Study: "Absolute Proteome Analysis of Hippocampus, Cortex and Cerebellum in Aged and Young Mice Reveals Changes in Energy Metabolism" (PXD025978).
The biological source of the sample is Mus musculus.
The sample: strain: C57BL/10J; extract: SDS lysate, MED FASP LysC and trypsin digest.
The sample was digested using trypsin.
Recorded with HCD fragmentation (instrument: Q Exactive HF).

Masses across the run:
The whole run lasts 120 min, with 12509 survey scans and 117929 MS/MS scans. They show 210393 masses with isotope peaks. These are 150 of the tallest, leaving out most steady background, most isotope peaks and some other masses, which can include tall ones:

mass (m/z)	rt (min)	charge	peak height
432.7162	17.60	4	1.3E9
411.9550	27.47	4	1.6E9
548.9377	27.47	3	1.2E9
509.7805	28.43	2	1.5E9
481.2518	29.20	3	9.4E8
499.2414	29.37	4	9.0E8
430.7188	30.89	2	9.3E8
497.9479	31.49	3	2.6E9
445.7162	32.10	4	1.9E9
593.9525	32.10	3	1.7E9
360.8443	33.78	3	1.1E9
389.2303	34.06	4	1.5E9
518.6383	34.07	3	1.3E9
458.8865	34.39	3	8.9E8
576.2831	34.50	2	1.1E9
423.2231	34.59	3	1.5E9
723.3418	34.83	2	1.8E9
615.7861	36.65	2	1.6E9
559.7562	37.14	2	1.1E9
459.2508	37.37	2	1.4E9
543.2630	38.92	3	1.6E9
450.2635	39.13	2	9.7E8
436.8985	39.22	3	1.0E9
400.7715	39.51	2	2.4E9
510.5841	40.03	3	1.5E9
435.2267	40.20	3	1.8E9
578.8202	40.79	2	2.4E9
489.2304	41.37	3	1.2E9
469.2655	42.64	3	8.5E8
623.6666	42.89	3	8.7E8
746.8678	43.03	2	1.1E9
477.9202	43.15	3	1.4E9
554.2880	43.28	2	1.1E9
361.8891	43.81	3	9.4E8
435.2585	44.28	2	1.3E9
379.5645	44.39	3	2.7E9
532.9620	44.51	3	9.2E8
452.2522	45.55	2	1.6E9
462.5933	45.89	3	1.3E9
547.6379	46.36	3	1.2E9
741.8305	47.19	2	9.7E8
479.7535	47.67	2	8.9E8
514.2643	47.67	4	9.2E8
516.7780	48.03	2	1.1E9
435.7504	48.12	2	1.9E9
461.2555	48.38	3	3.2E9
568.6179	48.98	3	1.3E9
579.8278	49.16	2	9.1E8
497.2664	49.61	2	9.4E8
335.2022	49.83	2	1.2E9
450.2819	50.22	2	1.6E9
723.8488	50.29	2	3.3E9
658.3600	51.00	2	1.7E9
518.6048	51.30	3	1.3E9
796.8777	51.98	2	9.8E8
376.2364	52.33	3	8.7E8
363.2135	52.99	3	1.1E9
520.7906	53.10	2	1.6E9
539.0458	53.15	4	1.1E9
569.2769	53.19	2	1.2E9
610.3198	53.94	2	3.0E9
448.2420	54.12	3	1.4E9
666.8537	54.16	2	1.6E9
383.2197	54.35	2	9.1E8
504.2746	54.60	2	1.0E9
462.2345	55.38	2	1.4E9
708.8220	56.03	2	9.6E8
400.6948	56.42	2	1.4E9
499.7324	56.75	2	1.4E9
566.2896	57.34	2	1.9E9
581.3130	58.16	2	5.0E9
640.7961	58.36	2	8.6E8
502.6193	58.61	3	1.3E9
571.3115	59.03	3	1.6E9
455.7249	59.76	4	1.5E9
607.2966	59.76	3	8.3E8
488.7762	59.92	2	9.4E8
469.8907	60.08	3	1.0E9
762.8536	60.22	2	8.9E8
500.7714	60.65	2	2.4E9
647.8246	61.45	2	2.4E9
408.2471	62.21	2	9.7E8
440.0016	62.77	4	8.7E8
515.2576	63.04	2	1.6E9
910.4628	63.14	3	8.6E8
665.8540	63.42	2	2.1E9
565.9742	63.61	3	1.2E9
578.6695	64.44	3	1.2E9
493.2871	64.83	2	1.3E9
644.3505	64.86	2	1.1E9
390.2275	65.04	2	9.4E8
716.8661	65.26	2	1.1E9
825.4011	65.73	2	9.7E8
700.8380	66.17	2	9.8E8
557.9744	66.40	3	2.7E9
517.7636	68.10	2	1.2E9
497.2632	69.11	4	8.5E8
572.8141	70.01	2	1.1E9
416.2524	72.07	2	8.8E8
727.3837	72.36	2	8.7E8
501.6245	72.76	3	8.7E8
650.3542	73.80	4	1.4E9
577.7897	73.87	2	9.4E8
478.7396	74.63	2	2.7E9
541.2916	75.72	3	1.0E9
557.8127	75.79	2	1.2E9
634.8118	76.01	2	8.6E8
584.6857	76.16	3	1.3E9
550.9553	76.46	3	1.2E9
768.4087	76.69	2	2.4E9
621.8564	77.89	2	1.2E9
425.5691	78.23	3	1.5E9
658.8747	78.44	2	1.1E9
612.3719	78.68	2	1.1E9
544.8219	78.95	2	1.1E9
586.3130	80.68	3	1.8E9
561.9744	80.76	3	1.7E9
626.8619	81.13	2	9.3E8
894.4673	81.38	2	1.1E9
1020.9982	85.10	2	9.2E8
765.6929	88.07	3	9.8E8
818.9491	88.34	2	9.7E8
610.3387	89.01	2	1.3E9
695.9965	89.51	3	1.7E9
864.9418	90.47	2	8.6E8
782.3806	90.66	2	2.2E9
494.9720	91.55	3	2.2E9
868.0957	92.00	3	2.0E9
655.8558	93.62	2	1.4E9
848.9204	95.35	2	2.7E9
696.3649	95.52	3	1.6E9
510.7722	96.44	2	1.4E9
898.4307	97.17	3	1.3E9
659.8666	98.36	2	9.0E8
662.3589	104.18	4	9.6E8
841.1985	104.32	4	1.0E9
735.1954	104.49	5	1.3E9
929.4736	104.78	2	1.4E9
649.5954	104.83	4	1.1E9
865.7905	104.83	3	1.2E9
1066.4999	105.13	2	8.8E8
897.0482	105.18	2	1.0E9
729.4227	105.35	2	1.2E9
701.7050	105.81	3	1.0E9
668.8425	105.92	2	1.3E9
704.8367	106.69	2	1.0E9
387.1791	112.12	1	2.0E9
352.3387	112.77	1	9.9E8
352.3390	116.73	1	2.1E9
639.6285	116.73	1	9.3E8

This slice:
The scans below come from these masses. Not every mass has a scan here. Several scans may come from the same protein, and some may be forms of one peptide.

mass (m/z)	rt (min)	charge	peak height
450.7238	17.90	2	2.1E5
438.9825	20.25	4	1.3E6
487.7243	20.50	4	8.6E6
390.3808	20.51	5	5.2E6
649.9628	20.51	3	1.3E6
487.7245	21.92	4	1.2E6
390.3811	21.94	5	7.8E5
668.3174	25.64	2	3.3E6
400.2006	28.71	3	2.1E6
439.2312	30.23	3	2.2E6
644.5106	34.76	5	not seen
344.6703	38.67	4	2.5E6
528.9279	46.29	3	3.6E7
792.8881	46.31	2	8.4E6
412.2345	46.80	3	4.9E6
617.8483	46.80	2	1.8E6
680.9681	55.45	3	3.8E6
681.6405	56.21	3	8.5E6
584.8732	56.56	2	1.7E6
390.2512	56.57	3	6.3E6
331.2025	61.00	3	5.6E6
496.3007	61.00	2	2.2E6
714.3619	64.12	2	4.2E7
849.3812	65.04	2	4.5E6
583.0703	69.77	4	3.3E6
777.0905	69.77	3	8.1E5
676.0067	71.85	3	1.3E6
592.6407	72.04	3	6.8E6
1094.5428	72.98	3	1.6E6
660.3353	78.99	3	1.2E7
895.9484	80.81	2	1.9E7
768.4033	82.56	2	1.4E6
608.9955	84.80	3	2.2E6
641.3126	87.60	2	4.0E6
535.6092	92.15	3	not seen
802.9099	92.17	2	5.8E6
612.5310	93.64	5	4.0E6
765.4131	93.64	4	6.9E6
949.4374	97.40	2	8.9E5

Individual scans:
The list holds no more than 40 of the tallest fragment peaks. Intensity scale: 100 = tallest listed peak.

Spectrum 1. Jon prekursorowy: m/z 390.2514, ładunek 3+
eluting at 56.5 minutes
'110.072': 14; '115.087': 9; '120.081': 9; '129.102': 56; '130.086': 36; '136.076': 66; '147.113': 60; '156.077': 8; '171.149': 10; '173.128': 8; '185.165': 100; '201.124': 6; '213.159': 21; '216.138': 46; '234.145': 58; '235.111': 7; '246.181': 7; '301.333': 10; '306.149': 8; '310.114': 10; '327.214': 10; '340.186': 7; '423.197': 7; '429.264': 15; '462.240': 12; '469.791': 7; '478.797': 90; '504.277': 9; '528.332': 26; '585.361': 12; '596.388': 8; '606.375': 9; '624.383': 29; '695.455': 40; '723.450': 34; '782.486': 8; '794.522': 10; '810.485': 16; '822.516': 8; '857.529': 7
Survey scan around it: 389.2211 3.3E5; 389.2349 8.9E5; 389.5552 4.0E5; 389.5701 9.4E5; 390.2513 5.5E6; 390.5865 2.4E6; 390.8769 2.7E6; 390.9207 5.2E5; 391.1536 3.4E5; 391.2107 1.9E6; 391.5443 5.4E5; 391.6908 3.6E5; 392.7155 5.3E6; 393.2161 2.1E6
Ions assigned: 129.102 y1-H2O, 130.086 y1-NH3, 147.113 y1, 185.165 a2, 213.159 b2, 234.145 y2, 327.214 internal-VAR, 429.264 y8++, 469.791 y9-H2O++, 478.797 y9++, 528.332 y10++
Candidate sequences:
  LVVARLPSVSK, probability 99%

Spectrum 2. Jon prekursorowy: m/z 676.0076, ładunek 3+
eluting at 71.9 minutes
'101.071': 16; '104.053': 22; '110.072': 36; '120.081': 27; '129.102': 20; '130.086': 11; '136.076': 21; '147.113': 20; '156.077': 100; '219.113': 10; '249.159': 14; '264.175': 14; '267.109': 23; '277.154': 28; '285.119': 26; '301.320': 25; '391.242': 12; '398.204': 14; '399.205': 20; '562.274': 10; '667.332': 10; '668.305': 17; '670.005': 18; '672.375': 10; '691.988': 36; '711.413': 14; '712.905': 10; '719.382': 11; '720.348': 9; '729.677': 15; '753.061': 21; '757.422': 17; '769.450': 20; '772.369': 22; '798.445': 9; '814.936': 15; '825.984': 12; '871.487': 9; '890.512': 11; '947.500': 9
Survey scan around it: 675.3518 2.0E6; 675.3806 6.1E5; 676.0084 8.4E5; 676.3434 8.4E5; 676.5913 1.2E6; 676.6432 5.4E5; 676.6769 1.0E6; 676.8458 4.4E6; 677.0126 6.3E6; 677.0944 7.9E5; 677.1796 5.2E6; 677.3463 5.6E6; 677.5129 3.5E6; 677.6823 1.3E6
Ions assigned: none
Candidate sequences: unidentified

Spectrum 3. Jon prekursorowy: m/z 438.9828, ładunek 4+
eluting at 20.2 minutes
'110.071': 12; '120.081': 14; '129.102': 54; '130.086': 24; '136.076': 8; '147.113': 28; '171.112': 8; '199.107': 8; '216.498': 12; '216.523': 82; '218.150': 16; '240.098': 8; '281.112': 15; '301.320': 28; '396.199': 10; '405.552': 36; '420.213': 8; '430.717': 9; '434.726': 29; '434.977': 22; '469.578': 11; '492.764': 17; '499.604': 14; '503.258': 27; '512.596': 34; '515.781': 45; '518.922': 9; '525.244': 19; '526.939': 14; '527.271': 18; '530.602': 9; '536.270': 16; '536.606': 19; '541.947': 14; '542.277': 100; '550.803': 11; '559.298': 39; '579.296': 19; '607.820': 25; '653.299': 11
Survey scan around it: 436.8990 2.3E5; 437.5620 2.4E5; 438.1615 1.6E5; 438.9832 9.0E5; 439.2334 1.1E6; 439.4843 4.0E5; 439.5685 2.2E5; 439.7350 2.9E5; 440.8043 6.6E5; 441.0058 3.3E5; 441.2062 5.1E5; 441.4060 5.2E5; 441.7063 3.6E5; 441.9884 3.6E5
Ions assigned: none
Candidate sequences: unidentified

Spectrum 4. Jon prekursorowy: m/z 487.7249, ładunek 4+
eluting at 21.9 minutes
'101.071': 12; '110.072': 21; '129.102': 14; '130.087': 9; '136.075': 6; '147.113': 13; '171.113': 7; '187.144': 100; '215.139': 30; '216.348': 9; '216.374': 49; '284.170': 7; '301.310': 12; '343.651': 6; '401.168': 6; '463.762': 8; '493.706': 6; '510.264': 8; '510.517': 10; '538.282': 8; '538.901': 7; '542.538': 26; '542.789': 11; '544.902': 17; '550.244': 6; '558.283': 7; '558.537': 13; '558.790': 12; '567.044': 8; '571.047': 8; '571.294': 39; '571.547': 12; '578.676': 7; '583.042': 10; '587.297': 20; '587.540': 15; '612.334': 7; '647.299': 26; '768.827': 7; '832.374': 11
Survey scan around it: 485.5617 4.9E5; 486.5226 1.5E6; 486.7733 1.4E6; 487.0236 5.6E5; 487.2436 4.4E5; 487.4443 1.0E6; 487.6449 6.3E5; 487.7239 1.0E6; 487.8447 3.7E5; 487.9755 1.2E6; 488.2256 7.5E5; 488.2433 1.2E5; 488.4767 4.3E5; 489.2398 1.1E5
Ions assigned: 101.071 Q immonium, 110.072 H immonium, 129.102 y1-H2O, 130.087 y1-NH3, 136.075 Y immonium, 147.113 y1, 187.144 a2, 215.139 b2, 284.170 y2, 544.902 y15+++, 550.244 y4, 647.299 y5, 832.374 y7
Candidate sequences:
  TLTPGGHAEHDGQPYCHK, probability 90%

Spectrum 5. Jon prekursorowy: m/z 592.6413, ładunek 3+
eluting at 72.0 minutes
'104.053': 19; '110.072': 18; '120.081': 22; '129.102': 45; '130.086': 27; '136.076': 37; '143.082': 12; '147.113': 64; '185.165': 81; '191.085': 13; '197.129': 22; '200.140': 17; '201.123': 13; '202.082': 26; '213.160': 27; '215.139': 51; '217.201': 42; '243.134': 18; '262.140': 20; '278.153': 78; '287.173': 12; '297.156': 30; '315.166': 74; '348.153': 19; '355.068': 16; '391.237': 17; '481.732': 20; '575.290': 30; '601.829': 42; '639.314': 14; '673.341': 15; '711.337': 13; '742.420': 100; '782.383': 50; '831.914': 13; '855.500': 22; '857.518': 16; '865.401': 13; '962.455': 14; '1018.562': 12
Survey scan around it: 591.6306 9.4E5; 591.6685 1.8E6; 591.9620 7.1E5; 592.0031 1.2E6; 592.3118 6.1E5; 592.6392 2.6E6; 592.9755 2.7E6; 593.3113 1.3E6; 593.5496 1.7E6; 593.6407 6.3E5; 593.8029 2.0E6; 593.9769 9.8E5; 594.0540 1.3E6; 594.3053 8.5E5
Ions assigned: 104.053 M immonium, 129.102 y1-H2O, 130.086 y1-NH3, 147.113 y1, 185.165 a2, 213.160 b2, 262.140 y2, 673.341 y12++, 782.383 y14++, 831.914 y15++, 857.518 y8
Candidate sequences:
  IVSMNENMALRAALDK, probability 90%

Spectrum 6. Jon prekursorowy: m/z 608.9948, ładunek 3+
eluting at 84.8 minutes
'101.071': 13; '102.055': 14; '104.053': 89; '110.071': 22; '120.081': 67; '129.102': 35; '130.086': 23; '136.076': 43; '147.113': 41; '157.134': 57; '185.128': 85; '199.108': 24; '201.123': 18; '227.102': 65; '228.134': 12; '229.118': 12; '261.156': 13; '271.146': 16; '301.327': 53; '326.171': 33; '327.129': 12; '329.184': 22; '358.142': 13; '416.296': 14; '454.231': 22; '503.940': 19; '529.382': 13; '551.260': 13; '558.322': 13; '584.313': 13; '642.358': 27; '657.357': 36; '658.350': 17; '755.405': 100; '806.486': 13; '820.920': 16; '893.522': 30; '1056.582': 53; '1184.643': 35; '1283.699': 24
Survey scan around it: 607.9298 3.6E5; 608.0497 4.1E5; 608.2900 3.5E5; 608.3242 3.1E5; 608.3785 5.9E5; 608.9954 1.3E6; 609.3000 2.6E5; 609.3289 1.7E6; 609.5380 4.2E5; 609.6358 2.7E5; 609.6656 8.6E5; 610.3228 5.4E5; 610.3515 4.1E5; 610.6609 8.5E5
Ions assigned: 101.071 Q immonium, 102.055 E immonium, 104.053 M immonium, 129.102 y1-H2O, 130.086 y1-NH3, 136.076 Y immonium, 147.113 y1, 157.134 a2, 185.128 b2, 199.108 internal-PE-CO, 201.123 internal-EV-CO, 227.102 internal-PE, 228.134 internal-VQ, 229.118 internal-EV, 326.171 internal-PEV, 358.142 internal-MPE, 416.296 y3, 454.231 internal-PEVQ, 503.940 y12+++, 529.382 y4, 584.313 y9-NH3++, 642.358 y10++, 755.405 y12++, 806.486 y6, 820.920 y13++, 893.522 y7, 1056.582 y8, 1184.643 y9, 1283.699 y10
Candidate sequences:
  LAMPEVQYSNYLLRK, probability 99%

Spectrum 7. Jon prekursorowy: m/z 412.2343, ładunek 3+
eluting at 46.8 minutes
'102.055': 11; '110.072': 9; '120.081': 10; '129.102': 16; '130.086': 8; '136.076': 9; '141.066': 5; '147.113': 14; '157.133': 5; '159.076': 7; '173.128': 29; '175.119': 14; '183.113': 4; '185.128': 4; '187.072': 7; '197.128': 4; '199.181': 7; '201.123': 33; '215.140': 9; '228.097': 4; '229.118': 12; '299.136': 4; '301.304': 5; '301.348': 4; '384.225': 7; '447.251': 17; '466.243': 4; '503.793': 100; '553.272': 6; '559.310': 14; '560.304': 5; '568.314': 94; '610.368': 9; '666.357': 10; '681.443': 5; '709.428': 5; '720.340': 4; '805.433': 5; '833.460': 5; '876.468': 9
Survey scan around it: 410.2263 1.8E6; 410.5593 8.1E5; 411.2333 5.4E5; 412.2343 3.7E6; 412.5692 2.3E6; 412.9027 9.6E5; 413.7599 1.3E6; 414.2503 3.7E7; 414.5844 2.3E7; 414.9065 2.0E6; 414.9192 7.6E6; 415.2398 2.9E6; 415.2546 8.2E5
Ions assigned: 102.055 E immonium, 136.076 Y immonium, 157.133 internal-LA-CO, 175.119 y1, 185.128 internal-LA, 201.123 a2, 229.118 b2, 447.251 y7++, 466.243 y3, 503.793 y8++, 553.272 y4, 559.310 y9-H2O++, 568.314 y9++, 666.357 y5, 805.433 y6-NH3, 876.468 y7-NH3
Candidate sequences:
  VELARLSYQR, probability 99%

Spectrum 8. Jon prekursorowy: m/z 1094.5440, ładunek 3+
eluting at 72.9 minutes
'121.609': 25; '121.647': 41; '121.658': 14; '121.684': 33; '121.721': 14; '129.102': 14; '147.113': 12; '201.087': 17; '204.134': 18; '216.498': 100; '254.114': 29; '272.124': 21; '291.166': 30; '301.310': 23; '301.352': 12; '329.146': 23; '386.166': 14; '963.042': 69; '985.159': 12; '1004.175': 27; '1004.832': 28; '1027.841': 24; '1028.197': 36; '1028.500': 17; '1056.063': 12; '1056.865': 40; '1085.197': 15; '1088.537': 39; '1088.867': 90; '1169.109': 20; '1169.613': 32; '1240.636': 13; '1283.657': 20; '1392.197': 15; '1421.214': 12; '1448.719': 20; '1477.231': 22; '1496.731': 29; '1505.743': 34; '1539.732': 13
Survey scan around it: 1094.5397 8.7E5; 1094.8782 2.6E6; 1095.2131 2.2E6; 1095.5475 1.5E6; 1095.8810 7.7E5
Ions assigned: 129.102 y1-H2O, 147.113 y1, 201.087 b2, 204.134 y2, 254.114 b3-H2O, 272.124 b3, 291.166 y3, 329.146 b4, 386.166 b5, 963.042 y19++, 1027.841 y33+++, 1056.063 y21++, 1088.537 p-H2O+++, 1088.867 p-NH3+++, 1169.109 y23++, 1169.613 y23++ iso1, 1283.657 y26++, 1448.719 y30++, 1477.231 y31++, 1496.731 y32-H2O++, 1505.743 y32++, 1539.732 b33++
Candidate sequences:
  (ac)-ASAGGGGSESAAPEADRPQPRPFLIGVSGGTASGK, probability 90%

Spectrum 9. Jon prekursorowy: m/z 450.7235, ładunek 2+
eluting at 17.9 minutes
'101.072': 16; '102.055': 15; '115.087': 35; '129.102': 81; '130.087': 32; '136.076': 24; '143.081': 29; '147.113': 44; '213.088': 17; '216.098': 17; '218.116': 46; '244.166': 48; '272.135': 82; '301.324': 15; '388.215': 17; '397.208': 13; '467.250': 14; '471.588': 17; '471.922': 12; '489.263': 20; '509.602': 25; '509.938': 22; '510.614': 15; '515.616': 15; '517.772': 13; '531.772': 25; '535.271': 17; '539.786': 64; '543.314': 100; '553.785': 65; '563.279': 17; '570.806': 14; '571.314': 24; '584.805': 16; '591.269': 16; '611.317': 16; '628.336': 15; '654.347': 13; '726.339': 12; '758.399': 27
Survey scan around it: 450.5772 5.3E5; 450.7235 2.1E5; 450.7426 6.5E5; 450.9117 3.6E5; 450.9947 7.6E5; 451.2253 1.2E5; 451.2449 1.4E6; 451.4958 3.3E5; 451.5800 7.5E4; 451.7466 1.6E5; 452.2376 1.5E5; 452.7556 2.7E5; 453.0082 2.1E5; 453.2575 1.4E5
Ions assigned: none
Candidate sequences: none found

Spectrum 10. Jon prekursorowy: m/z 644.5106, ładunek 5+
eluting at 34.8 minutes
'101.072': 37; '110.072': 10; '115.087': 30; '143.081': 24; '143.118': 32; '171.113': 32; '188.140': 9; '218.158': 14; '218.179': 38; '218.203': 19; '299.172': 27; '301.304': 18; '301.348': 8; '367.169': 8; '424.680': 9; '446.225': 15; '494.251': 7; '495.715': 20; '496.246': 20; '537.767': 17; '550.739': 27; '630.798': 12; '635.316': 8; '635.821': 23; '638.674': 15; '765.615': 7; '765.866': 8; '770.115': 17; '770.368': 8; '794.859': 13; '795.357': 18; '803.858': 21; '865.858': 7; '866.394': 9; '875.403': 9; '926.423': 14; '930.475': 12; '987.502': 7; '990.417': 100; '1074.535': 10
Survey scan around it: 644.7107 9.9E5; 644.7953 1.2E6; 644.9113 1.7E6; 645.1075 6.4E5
Ions assigned: 101.072 Q immonium, 110.072 H immonium, 115.087 a2, 143.081 b2, 494.251 y9++, 495.715 b10++, 496.246 y4, 537.767 y10++, 630.798 y12++, 770.368 y15-H2O++, 866.394 b19-NH3++, 875.403 b9, 930.475 y8, 987.502 y9, 990.417 b10, 1074.535 y10
Candidate sequences:
  AAPEHSGPQDTSGGRAAASPLGESGPSIHPHDK, probability 90%

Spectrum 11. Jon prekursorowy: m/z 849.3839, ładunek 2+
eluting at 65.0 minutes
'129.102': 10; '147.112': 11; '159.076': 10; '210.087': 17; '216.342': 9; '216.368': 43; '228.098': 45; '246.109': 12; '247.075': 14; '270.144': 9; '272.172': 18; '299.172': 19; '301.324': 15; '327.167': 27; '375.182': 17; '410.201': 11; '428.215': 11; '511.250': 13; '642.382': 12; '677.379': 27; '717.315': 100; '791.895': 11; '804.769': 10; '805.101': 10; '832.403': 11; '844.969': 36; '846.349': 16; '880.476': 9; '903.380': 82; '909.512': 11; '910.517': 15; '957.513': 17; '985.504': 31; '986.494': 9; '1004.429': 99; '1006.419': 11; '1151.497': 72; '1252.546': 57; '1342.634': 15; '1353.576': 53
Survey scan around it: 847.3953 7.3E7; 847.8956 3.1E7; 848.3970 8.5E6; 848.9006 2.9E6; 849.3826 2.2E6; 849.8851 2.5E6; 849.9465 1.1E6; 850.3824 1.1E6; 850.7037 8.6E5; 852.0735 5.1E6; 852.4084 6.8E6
Ions assigned: 159.076 b2, 228.098 b3-H2O, 246.109 b3, 272.172 y2, 327.167 b4-H2O, 375.182 y3, 428.215 b5-H2O, 717.315 y6, 903.380 y8, 1004.429 y9, 1151.497 y10, 1252.546 y11
Candidate sequences:
  ASSVTTFTGEPNMCPR, probability 99%

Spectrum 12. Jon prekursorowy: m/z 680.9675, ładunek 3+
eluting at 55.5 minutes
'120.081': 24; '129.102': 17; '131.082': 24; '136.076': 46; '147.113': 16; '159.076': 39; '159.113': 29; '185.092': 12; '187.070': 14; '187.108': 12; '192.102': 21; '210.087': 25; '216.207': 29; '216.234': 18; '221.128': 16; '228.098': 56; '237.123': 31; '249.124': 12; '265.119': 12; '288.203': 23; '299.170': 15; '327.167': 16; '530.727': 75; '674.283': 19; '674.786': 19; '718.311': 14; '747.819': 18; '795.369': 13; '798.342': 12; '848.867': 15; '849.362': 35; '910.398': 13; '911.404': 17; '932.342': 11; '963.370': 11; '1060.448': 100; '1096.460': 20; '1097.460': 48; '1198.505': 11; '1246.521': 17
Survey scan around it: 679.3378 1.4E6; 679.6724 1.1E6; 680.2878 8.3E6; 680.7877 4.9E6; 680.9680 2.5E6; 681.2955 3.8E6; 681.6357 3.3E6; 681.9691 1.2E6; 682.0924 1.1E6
Ions assigned: none
Candidate sequences: none found

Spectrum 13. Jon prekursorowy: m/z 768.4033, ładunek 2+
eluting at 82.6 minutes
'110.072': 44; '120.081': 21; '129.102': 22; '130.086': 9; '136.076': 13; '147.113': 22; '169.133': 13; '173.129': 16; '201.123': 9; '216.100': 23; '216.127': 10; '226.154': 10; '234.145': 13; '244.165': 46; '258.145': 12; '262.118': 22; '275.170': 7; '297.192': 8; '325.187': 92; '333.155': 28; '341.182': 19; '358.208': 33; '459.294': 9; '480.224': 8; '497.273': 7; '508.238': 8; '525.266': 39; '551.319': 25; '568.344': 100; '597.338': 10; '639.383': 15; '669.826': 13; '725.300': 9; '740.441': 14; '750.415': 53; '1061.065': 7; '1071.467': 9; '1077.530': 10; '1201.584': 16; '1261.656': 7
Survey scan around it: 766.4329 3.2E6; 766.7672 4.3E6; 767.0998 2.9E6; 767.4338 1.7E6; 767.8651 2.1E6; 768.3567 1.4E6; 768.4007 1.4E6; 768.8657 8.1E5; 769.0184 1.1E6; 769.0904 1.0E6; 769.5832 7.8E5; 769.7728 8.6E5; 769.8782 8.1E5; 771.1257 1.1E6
Ions assigned: none
Candidate sequences: no confident match

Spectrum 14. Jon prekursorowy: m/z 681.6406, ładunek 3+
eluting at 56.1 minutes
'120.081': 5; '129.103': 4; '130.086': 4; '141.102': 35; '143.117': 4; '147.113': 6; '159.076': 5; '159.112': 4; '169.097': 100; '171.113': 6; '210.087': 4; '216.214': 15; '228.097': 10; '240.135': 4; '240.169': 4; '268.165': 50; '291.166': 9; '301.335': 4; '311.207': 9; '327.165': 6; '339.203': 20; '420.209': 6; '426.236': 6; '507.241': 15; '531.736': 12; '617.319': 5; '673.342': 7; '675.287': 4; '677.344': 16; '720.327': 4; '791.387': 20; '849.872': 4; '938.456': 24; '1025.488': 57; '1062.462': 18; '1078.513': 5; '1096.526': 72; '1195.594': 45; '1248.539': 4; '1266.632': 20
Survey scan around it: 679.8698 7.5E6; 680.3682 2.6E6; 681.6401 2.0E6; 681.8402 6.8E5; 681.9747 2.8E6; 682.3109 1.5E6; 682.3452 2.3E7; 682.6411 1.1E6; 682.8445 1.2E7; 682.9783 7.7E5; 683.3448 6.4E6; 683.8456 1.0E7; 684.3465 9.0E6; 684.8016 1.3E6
Relative to scan 11, the neutral mass is about 345.15 Da heavier. Shared peaks include scan 11's b2. Moved by the same mass: scan 11's y2 to 617.319 (y5 here), y3 to 720.327 (y6 here), y6 to 1062.462 (y9 here).
Ions assigned: 120.081 F immonium, 129.103 y1-H2O, 130.086 y1-NH3, 147.113 y1, 159.076 b2, 228.097 b3-H2O, 327.165 b4-H2O, 531.736 y9++, 617.319 y5, 675.287 y12++, 720.327 y6, 849.872 y15++, 1062.462 y9, 1078.513 b11
Candidate sequences:
  ASSVTTFTGEPNMCPRCNK, probability 90%

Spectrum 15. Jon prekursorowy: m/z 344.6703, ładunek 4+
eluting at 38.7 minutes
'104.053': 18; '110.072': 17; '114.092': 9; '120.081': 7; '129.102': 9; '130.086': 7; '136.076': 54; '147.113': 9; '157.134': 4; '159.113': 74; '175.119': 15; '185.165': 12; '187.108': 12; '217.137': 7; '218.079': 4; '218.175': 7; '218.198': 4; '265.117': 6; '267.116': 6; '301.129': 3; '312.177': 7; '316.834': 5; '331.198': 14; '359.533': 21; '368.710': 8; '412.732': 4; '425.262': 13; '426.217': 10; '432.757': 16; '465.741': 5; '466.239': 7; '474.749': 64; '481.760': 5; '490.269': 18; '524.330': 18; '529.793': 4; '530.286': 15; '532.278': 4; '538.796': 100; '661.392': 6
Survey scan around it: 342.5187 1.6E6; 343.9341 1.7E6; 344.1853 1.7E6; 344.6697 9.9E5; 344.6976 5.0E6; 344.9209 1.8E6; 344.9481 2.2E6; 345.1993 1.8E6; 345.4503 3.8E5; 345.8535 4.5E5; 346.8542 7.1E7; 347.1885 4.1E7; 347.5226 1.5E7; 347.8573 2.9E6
Ions assigned: 104.053 M immonium, 110.072 H immonium, 136.076 Y immonium, 175.119 y1, 267.116 a2, 312.177 y2, 331.198 y5++, 412.732 y6++, 425.262 y3, 524.330 y4, 532.278 y9-H2O++, 661.392 y5
Candidate sequences:
  MYEGAYHVLHR, probability 99%

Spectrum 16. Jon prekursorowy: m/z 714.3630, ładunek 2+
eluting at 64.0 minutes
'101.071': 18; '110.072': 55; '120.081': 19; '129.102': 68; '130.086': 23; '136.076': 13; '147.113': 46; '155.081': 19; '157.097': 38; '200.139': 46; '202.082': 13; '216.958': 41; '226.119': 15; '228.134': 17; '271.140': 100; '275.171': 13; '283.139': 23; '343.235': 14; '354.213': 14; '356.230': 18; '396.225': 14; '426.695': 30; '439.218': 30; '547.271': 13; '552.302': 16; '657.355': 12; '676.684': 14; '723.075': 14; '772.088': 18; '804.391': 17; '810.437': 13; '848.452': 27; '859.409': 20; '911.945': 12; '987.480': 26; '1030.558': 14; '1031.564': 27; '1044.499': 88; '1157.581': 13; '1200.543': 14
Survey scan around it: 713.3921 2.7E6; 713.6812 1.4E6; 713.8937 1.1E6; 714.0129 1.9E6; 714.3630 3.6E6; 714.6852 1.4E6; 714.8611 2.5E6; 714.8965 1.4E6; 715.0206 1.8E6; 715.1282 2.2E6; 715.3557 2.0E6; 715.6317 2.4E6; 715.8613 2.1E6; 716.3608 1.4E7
Ions assigned: 129.102 a2, 130.086 y1-NH3, 136.076 Y immonium, 147.113 y1, 157.097 b2, 200.139 internal-NI-CO, 228.134 internal-NI, 271.140 b3, 439.218 y3, 552.302 y4, 987.480 y9, 1044.499 y10, 1157.581 y11
Candidate sequences:
  GVNIGGAGSYIYEK, probability 99%

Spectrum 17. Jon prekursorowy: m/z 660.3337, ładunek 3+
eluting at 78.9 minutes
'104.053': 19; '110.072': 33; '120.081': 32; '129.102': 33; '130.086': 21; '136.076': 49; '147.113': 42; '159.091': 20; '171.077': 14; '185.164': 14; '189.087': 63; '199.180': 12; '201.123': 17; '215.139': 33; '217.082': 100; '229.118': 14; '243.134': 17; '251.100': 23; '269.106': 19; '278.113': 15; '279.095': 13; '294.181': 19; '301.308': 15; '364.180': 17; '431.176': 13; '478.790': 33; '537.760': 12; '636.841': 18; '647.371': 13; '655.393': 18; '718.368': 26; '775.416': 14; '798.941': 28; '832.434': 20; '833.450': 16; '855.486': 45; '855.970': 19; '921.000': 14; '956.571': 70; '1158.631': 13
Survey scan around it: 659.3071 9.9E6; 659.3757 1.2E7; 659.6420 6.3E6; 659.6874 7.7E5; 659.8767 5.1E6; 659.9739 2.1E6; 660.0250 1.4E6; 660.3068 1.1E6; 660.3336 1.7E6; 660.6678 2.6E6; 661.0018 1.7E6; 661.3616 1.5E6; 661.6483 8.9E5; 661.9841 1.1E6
Ions assigned: 129.102 y1-H2O, 130.086 y1-NH3, 136.076 Y immonium, 147.113 y1, 189.087 a2, 201.123 internal-EV-CO, 217.082 b2, 229.118 internal-EV, 278.113 internal-YN, 431.176 b4, 478.790 y9++, 636.841 y12++, 647.371 y6, 718.368 y13++, 832.434 y15++, 956.571 y9, 1158.631 y11
Candidate sequences:
  SEVDLYNSDPLVCRAGLK, probability 99%

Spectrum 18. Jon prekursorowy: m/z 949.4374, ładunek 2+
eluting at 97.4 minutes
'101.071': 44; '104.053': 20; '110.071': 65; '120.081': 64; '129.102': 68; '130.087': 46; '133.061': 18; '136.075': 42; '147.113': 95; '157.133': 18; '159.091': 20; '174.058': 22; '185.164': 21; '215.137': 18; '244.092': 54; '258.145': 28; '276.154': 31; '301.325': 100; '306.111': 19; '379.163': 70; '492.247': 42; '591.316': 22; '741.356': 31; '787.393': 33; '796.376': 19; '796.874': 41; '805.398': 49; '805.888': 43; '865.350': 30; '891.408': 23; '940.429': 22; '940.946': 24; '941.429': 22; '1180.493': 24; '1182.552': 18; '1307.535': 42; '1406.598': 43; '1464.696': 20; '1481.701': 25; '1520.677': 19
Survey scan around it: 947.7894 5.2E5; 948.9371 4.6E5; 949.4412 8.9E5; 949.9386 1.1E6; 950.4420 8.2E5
Ions assigned: 101.071 Q immonium, 104.053 M immonium, 120.081 F immonium, 129.102 y1-H2O, 130.087 y1-NH3, 147.113 y1, 174.058 b1, 244.092 internal-DQ, 258.145 y2-H2O, 276.154 y2, 379.163 y3, 492.247 y4, 591.316 y5, 741.356 y13++, 796.376 y14-H2O++, 796.874 y14-NH3++, 805.398 y14++, 940.429 p-H2O++, 1307.535 b11, 1406.598 b12, 1464.696 y13-NH3, 1481.701 y13
Candidate sequences:
  (ac)-MDQPSGRSFMQVLCEK, probability 99%

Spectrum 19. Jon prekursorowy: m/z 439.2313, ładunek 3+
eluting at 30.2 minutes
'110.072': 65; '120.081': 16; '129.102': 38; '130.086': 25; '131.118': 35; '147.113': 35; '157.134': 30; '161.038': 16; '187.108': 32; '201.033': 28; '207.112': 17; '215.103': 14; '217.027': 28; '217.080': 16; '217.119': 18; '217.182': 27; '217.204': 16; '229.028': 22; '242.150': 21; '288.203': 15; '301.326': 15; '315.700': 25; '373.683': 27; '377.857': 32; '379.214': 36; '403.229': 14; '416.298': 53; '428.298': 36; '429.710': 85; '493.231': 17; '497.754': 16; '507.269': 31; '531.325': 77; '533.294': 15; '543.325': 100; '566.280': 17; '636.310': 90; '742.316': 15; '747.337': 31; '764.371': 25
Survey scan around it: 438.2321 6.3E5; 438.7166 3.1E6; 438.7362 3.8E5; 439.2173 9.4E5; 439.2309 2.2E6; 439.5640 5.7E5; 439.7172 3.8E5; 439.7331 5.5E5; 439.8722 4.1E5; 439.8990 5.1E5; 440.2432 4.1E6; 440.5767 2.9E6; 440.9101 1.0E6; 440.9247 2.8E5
Ions assigned: 110.072 H immonium, 120.081 F immonium, 129.102 y1-H2O, 130.086 y1-NH3, 147.113 y1, 157.134 a2, 377.857 y10+++, 497.754 y9++, 566.280 y10++
Candidate sequences:
  ALHSFGIRDGDK, probability 90%

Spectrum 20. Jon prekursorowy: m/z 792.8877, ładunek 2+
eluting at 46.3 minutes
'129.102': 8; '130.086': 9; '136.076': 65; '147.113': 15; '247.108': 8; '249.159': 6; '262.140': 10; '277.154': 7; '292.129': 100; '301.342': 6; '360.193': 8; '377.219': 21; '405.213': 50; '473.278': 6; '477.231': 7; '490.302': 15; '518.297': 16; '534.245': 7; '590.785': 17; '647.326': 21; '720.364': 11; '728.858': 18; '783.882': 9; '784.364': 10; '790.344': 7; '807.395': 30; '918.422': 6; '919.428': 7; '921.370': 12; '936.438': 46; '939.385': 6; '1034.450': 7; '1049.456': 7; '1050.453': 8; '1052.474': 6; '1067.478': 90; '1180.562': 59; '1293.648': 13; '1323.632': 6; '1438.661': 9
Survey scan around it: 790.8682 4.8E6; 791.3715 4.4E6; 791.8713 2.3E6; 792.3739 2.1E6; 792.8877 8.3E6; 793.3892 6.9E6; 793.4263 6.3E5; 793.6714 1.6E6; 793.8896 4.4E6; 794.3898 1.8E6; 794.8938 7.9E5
Ions assigned: 129.102 y1-H2O, 130.086 y1-NH3, 136.076 Y immonium, 147.113 y1, 249.159 internal-YL-CO, 262.140 y2, 277.154 internal-YL, 292.129 b3, 377.219 a4, 405.213 b4, 477.231 y4, 490.302 a5, 518.297 b5, 534.245 y9++, 590.785 y10++, 647.326 y11++, 720.364 y6, 728.858 y12++, 783.882 p-H2O++, 807.395 y7, 918.422 y8-H2O, 919.428 y8-H2O iso1, 936.438 y8, 1050.453 y9-NH3, 1067.478 y9, 1180.562 y10, 1293.648 y11, 1323.632 b12, 1438.661 b13
Candidate sequences:
  GAYLLMESSRSQDK, probability 99%

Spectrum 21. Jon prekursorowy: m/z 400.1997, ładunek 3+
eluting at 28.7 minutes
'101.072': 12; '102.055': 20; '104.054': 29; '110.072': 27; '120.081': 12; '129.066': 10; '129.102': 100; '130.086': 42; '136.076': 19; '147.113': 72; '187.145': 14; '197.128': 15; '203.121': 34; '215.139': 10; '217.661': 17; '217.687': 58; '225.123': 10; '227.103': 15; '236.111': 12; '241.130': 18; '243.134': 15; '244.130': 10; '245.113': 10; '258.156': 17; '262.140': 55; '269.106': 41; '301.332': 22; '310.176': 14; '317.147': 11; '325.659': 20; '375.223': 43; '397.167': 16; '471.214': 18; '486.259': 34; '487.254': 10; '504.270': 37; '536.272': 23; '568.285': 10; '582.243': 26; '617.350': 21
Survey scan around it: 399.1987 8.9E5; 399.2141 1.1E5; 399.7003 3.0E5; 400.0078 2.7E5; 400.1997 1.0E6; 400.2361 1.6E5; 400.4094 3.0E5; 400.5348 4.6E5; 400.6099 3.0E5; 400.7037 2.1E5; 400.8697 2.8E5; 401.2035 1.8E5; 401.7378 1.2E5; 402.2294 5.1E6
Ions assigned: 101.072 Q immonium, 102.055 E immonium, 104.054 M immonium, 110.072 H immonium, 129.102 y1-H2O, 130.086 y1-NH3, 147.113 y1, 215.139 internal-LE-CO, 225.123 internal-LE-H2O, 243.134 internal-LE, 244.130 y2-H2O, 245.113 y2-NH3, 262.140 y2, 269.106 b2, 375.223 y3, 397.167 b3, 486.259 y4-H2O, 504.270 y4, 582.243 b5, 617.350 y5
Candidate sequences:
  MHQGQLEIDK, probability 99%

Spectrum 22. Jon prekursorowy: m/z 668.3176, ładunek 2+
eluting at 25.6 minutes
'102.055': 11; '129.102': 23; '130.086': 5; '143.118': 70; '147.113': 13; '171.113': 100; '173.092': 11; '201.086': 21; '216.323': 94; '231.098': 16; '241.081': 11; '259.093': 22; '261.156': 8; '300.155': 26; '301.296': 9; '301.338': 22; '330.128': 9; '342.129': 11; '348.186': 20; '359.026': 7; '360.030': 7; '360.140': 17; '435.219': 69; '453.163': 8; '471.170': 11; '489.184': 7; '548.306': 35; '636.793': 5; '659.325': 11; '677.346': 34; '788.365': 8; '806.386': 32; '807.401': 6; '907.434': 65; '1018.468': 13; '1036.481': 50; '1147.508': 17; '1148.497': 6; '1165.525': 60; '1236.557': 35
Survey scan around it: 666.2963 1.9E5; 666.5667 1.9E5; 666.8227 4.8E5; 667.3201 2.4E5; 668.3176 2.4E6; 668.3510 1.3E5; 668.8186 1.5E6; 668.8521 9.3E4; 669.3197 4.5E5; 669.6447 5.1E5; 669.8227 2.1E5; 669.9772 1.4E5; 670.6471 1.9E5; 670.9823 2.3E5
Ions assigned: none
Candidate sequences: unidentified

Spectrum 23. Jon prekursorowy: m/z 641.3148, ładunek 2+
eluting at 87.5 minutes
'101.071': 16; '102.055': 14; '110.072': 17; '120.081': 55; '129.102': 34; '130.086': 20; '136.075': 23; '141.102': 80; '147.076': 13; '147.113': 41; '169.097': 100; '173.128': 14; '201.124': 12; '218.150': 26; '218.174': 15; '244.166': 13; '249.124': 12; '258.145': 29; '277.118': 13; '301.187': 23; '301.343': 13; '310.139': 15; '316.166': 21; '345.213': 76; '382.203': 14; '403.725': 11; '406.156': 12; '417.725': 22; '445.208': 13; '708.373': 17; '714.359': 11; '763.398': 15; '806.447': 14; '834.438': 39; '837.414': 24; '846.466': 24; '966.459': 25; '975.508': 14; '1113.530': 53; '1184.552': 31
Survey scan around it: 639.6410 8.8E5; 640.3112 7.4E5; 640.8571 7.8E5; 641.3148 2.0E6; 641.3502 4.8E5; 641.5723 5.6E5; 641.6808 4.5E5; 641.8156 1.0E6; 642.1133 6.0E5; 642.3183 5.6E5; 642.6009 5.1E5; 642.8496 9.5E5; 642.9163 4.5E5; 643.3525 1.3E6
Ions assigned: 102.055 E immonium, 120.081 F immonium, 129.102 y1-H2O, 130.086 y1-NH3, 141.102 a2, 147.113 y1, 169.097 b2, 249.124 internal-FE-CO, 277.118 internal-FE, 316.166 b3, 345.213 y3, 445.208 b4, 708.373 y6, 837.414 y7, 966.459 y8, 1113.530 y9
Candidate sequences:
  PAFEEFCLPTK, probability 99%

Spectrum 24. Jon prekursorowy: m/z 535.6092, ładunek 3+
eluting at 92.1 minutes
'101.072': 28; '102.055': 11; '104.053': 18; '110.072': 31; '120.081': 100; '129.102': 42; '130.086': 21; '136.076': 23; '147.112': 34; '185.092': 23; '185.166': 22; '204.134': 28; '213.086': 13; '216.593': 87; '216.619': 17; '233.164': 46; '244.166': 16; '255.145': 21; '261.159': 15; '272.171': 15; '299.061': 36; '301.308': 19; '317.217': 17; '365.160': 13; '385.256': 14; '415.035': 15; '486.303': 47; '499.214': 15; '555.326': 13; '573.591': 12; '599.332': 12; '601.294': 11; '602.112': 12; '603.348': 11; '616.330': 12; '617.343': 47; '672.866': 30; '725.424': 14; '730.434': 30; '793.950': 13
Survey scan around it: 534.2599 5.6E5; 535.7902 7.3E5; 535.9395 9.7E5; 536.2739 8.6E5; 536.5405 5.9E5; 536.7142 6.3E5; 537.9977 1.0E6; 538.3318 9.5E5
Ions assigned: 101.072 Q immonium, 102.055 E immonium, 104.053 M immonium, 120.081 F immonium, 185.092 b2, 255.145 y2-NH3, 272.171 y2, 385.256 y3, 486.303 y4, 499.214 b5, 599.332 y5-H2O, 617.343 y5, 730.434 y6
Candidate sequences:
  SPEGQFTQLMTLPR, probability 99%

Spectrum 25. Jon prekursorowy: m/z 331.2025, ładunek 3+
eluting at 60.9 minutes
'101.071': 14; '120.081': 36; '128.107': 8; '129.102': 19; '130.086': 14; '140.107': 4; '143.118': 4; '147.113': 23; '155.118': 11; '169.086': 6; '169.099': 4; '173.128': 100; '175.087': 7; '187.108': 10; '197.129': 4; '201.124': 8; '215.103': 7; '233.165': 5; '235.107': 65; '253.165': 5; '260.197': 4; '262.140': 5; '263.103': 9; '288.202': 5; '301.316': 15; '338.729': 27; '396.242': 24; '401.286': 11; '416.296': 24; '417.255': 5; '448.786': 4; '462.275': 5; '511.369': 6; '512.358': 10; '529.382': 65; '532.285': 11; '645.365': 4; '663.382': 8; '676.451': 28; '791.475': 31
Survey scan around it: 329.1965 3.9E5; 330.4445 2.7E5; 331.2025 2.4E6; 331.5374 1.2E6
Ions assigned: 120.081 F immonium, 129.102 y1-H2O, 130.086 y1-NH3, 147.113 y1, 173.128 a2, 187.108 internal-VD-CO, 201.124 b2, 215.103 internal-VD, 235.107 internal-DF-CO, 260.197 y2, 263.103 internal-DF, 338.729 y5++, 396.242 y6++, 416.296 y3, 511.369 y4-H2O, 512.358 y4-NH3, 529.382 y4, 532.285 internal-DFIR, 676.451 y5, 791.475 y6
Candidate sequences:
  TVDFIRLK, probability 99%

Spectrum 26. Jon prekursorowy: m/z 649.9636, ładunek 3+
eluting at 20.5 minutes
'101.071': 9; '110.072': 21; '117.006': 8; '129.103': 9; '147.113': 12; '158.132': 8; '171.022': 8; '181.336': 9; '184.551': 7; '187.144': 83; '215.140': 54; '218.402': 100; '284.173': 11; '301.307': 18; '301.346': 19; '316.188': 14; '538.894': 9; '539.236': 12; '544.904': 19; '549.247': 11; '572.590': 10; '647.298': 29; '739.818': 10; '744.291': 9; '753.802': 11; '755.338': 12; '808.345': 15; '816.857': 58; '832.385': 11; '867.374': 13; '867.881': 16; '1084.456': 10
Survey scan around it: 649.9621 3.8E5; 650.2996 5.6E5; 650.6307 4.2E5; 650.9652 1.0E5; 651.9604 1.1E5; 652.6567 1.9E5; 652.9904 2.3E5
Same neutral mass as scan 4, in a different charge state. Shared peaks include scan 4's b2, y1, y2, y5, y7 and y15+++.
Ions assigned: 101.071 Q immonium, 110.072 H immonium, 129.103 y1-H2O, 147.113 y1, 187.144 a2, 215.140 b2, 284.173 y2, 316.188 b3, 544.904 y15+++, 549.247 internal-PGGHAE, 647.298 y5, 739.818 y13++, 808.345 y15-NH3++, 816.857 y15++, 832.385 y7, 867.374 y16++, 867.881 y16++ iso1, 1084.456 y9
Candidate sequences:
  TLTPGGHAEHDGQPYCHK, probability 90%

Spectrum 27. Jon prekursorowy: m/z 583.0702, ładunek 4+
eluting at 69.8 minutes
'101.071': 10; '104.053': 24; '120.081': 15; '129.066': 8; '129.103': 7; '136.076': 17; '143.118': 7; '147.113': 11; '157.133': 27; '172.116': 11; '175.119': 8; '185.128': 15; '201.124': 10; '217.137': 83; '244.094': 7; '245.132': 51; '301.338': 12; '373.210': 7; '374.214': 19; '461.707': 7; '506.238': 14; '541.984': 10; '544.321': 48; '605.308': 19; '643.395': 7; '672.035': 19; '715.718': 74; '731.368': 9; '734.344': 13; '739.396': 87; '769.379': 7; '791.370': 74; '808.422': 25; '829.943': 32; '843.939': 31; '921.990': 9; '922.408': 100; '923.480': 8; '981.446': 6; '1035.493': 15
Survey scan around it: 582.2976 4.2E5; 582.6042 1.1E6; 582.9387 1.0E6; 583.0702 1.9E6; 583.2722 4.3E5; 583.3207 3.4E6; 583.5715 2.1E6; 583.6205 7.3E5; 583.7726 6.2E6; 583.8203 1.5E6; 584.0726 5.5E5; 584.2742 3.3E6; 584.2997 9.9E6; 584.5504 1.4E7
Ions assigned: 101.071 Q immonium, 104.053 M immonium, 120.081 F immonium, 129.066 internal-GA, 157.133 a2, 175.119 y1, 185.128 b2, 201.124 internal-TV, 374.214 y3, 541.984 y16+++, 544.321 y5, 643.395 y6, 672.035 y20+++, 715.718 y21+++, 739.396 y22+++, 808.422 b16++, 843.939 b17++, 921.990 b19++
Candidate sequences:
  IAMGAFDRTRPTVAAGAVGLAQR, probability 90%

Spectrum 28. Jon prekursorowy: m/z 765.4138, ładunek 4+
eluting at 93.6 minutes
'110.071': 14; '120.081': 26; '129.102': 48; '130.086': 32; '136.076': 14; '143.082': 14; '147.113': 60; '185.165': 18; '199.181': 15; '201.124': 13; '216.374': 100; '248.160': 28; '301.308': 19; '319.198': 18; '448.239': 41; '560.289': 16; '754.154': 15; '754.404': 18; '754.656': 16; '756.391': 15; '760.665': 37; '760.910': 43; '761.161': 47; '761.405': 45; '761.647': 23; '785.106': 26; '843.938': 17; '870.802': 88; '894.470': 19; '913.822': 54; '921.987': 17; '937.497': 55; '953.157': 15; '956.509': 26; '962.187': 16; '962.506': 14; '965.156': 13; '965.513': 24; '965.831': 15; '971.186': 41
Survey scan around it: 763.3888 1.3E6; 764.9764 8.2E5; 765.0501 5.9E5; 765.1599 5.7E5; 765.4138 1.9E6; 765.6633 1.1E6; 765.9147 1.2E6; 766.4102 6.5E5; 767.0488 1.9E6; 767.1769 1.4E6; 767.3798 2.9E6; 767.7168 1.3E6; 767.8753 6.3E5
Ions assigned: 120.081 F immonium, 129.102 y1-H2O, 130.086 y1-NH3, 143.082 internal-AA, 147.113 y1, 201.124 internal-TV, 248.160 y2, 319.198 y3, 448.239 y4, 560.289 b10++, 760.665 p-H2O++++, 760.910 p-NH3++++, 761.161 p-NH3++++ iso1, 761.405 p-NH3++++ iso2, 843.938 b17++, 870.802 b26+++, 913.822 b27+++, 921.987 b19++, 937.497 b28+++, 971.186 b29+++
Candidate sequences:
  IAMGAFDRTRPTVAAGAVGLAQRALDEATK at M+1, probability 60%
  something unlisted, probability 40%

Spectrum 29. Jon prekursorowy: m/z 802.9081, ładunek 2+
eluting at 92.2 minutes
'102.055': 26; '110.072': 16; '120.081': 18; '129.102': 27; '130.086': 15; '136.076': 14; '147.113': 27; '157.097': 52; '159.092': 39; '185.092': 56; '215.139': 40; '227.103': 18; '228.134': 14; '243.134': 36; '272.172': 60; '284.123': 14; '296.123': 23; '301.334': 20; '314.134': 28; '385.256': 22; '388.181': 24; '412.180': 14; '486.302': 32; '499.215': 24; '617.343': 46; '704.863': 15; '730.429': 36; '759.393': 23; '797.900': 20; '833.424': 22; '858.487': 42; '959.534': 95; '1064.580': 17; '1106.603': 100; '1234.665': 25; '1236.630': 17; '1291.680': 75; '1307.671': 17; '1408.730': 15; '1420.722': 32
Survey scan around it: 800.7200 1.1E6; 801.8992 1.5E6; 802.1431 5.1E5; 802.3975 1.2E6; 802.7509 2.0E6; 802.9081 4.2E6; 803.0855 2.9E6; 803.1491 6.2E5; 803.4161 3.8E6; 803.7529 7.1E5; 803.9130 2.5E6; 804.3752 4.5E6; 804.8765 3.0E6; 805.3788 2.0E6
The same neutral mass as scan 24, at another charge and at about the same time. Recurring here: that scan's b2, b5, y2, y3, y4, y5 and y6.
Ions assigned: 102.055 E immonium, 120.081 F immonium, 157.097 a2, 185.092 b2, 215.139 internal-TL, 227.103 internal-PE, 272.172 y2, 284.123 internal-PEG, 296.123 b3-H2O, 314.134 b3, 385.256 y3, 412.180 internal-PEGQ, 486.302 y4, 499.215 b5, 617.343 y5, 730.429 y6, 759.393 y13++, 858.487 y7, 959.534 y8, 1106.603 y9, 1234.665 y10, 1291.680 y11, 1420.722 y12
Candidate sequences:
  SPEGQFTQLMTLPR, probability 99%

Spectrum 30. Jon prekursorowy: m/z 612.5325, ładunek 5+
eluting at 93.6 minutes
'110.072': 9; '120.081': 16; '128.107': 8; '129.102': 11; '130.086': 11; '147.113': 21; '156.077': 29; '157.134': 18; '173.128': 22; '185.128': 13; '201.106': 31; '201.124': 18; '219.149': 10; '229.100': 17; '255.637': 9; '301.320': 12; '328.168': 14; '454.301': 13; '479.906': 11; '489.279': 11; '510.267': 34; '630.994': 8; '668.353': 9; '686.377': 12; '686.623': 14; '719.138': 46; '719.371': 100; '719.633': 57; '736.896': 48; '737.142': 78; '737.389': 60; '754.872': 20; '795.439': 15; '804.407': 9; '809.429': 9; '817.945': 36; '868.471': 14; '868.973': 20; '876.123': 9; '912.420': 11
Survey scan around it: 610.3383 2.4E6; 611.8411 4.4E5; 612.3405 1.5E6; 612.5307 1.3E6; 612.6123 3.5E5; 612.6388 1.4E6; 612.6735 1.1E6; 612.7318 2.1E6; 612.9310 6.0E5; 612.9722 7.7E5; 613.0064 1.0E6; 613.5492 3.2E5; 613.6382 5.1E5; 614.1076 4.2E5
Ions assigned: none
Candidate sequences: not identified

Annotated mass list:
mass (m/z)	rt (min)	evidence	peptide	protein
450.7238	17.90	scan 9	unknown	-
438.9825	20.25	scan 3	unknown	-
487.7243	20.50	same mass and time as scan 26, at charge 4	TLTPGGHAEHDGQPYCHK	Crip2
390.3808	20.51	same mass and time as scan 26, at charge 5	TLTPGGHAEHDGQPYCHK	Crip2
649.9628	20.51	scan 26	TLTPGGHAEHDGQPYCHK	Crip2
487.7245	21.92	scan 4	TLTPGGHAEHDGQPYCHK	Crip2
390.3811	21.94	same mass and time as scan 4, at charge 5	TLTPGGHAEHDGQPYCHK	Crip2
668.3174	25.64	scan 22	unknown	-
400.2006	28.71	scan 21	MHQGQLEIDK	Tamm41
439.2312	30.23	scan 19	ALHSFGIRDGDK	Tbcel
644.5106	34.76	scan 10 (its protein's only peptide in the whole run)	AAPEHSGPQDTSGGRAAASPLGESGPSIHPHDK	Ctdp1 (rests on one peptide)
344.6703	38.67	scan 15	MYEGAYHVLHR	Mgll
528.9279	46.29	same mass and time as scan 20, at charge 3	GAYLLMESSRSQDK	Mgll
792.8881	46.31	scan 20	GAYLLMESSRSQDK	Mgll
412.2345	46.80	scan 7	VELARLSYQR	Acadm
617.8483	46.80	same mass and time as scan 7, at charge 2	VELARLSYQR	Acadm
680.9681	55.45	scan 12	unknown	-
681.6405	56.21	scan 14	ASSVTTFTGEPNMCPRCNK	Crip2
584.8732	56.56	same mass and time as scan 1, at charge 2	LVVARLPSVSK	Tbcel
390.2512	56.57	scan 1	LVVARLPSVSK	Tbcel
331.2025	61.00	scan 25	TVDFIRLK	Hprt1
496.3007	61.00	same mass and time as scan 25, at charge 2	TVDFIRLK	Hprt1
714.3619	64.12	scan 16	GVNIGGAGSYIYEK	Crip2
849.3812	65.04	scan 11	ASSVTTFTGEPNMCPR	Crip2
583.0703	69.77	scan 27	IAMGAFDRTRPTVAAGAVGLAQR	Acadm
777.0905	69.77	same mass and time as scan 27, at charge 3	IAMGAFDRTRPTVAAGAVGLAQR	Acadm
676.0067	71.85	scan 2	unknown	-
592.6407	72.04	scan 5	IVSMNENMALRAALDK	Tamm41
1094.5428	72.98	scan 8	(ac)-ASAGGGGSESAAPEADRPQPRPFLIGVSGGTASGK	Uck1
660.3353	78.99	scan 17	SEVDLYNSDPLVCRAGLK	Mgll
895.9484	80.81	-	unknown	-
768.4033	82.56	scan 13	unknown	-
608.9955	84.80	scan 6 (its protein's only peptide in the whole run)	LAMPEVQYSNYLLRK	Gal3st3 (rests on one peptide)
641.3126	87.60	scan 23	PAFEEFCLPTK	Uck1 (or a close relative)
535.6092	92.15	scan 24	SPEGQFTQLMTLPR	Tamm41
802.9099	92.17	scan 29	SPEGQFTQLMTLPR	Tamm41
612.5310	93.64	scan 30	unknown	-
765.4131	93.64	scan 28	IAMGAFDRTRPTVAAGAVGLAQRALDEATK at M+1 (uncertain)	Acadm, if the peptide is right
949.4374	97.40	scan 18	(ac)-MDQPSGRSFMQVLCEK	Tbcel

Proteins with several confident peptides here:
- Scans 1, 18 and 19: 3 peptides of Tubulin-specific chaperone cofactor E-like protein (Tbcel, Q8C5W3). These scans cover residues 1-16, 276-286 and 405-416 of its 424 residues.
- Scans 4, 11, 14, 16 and 26: 4 peptides of Cysteine-rich protein 2 (Crip2, Q9DCT8). These scans cover residues 66-79, 113-131 and 159-176 of its 208 residues.
- Scans 5, 21, 24 and 29: 3 peptides of Phosphatidate cytidylyltransferase, mitochondrial (Tamm41, Q3TUH1). These scans cover residues 140-155 and 230-253 of its 337 residues.
- Scans 7 and 27: 2 peptides of Medium-chain specific acyl-CoA dehydrogenase, mitochondrial (Acadm, P45952). These scans cover residues 272-294 and 330-339 of its 421 residues. Scan 28 may belong here too.
- Scans 8 and 23: 2 peptides of Uridine-cytidine kinase 1 (Uck1, P52623). These scans cover residues 2-36 and 193-203 of its 277 residues. 1 of the peptides could also come from a close relative.
- Scans 15, 17 and 20: 3 peptides of Monoglyceride lipase (Mgll, O35678). These scans cover residues 189-206, 246-259 and 263-273 of its 303 residues.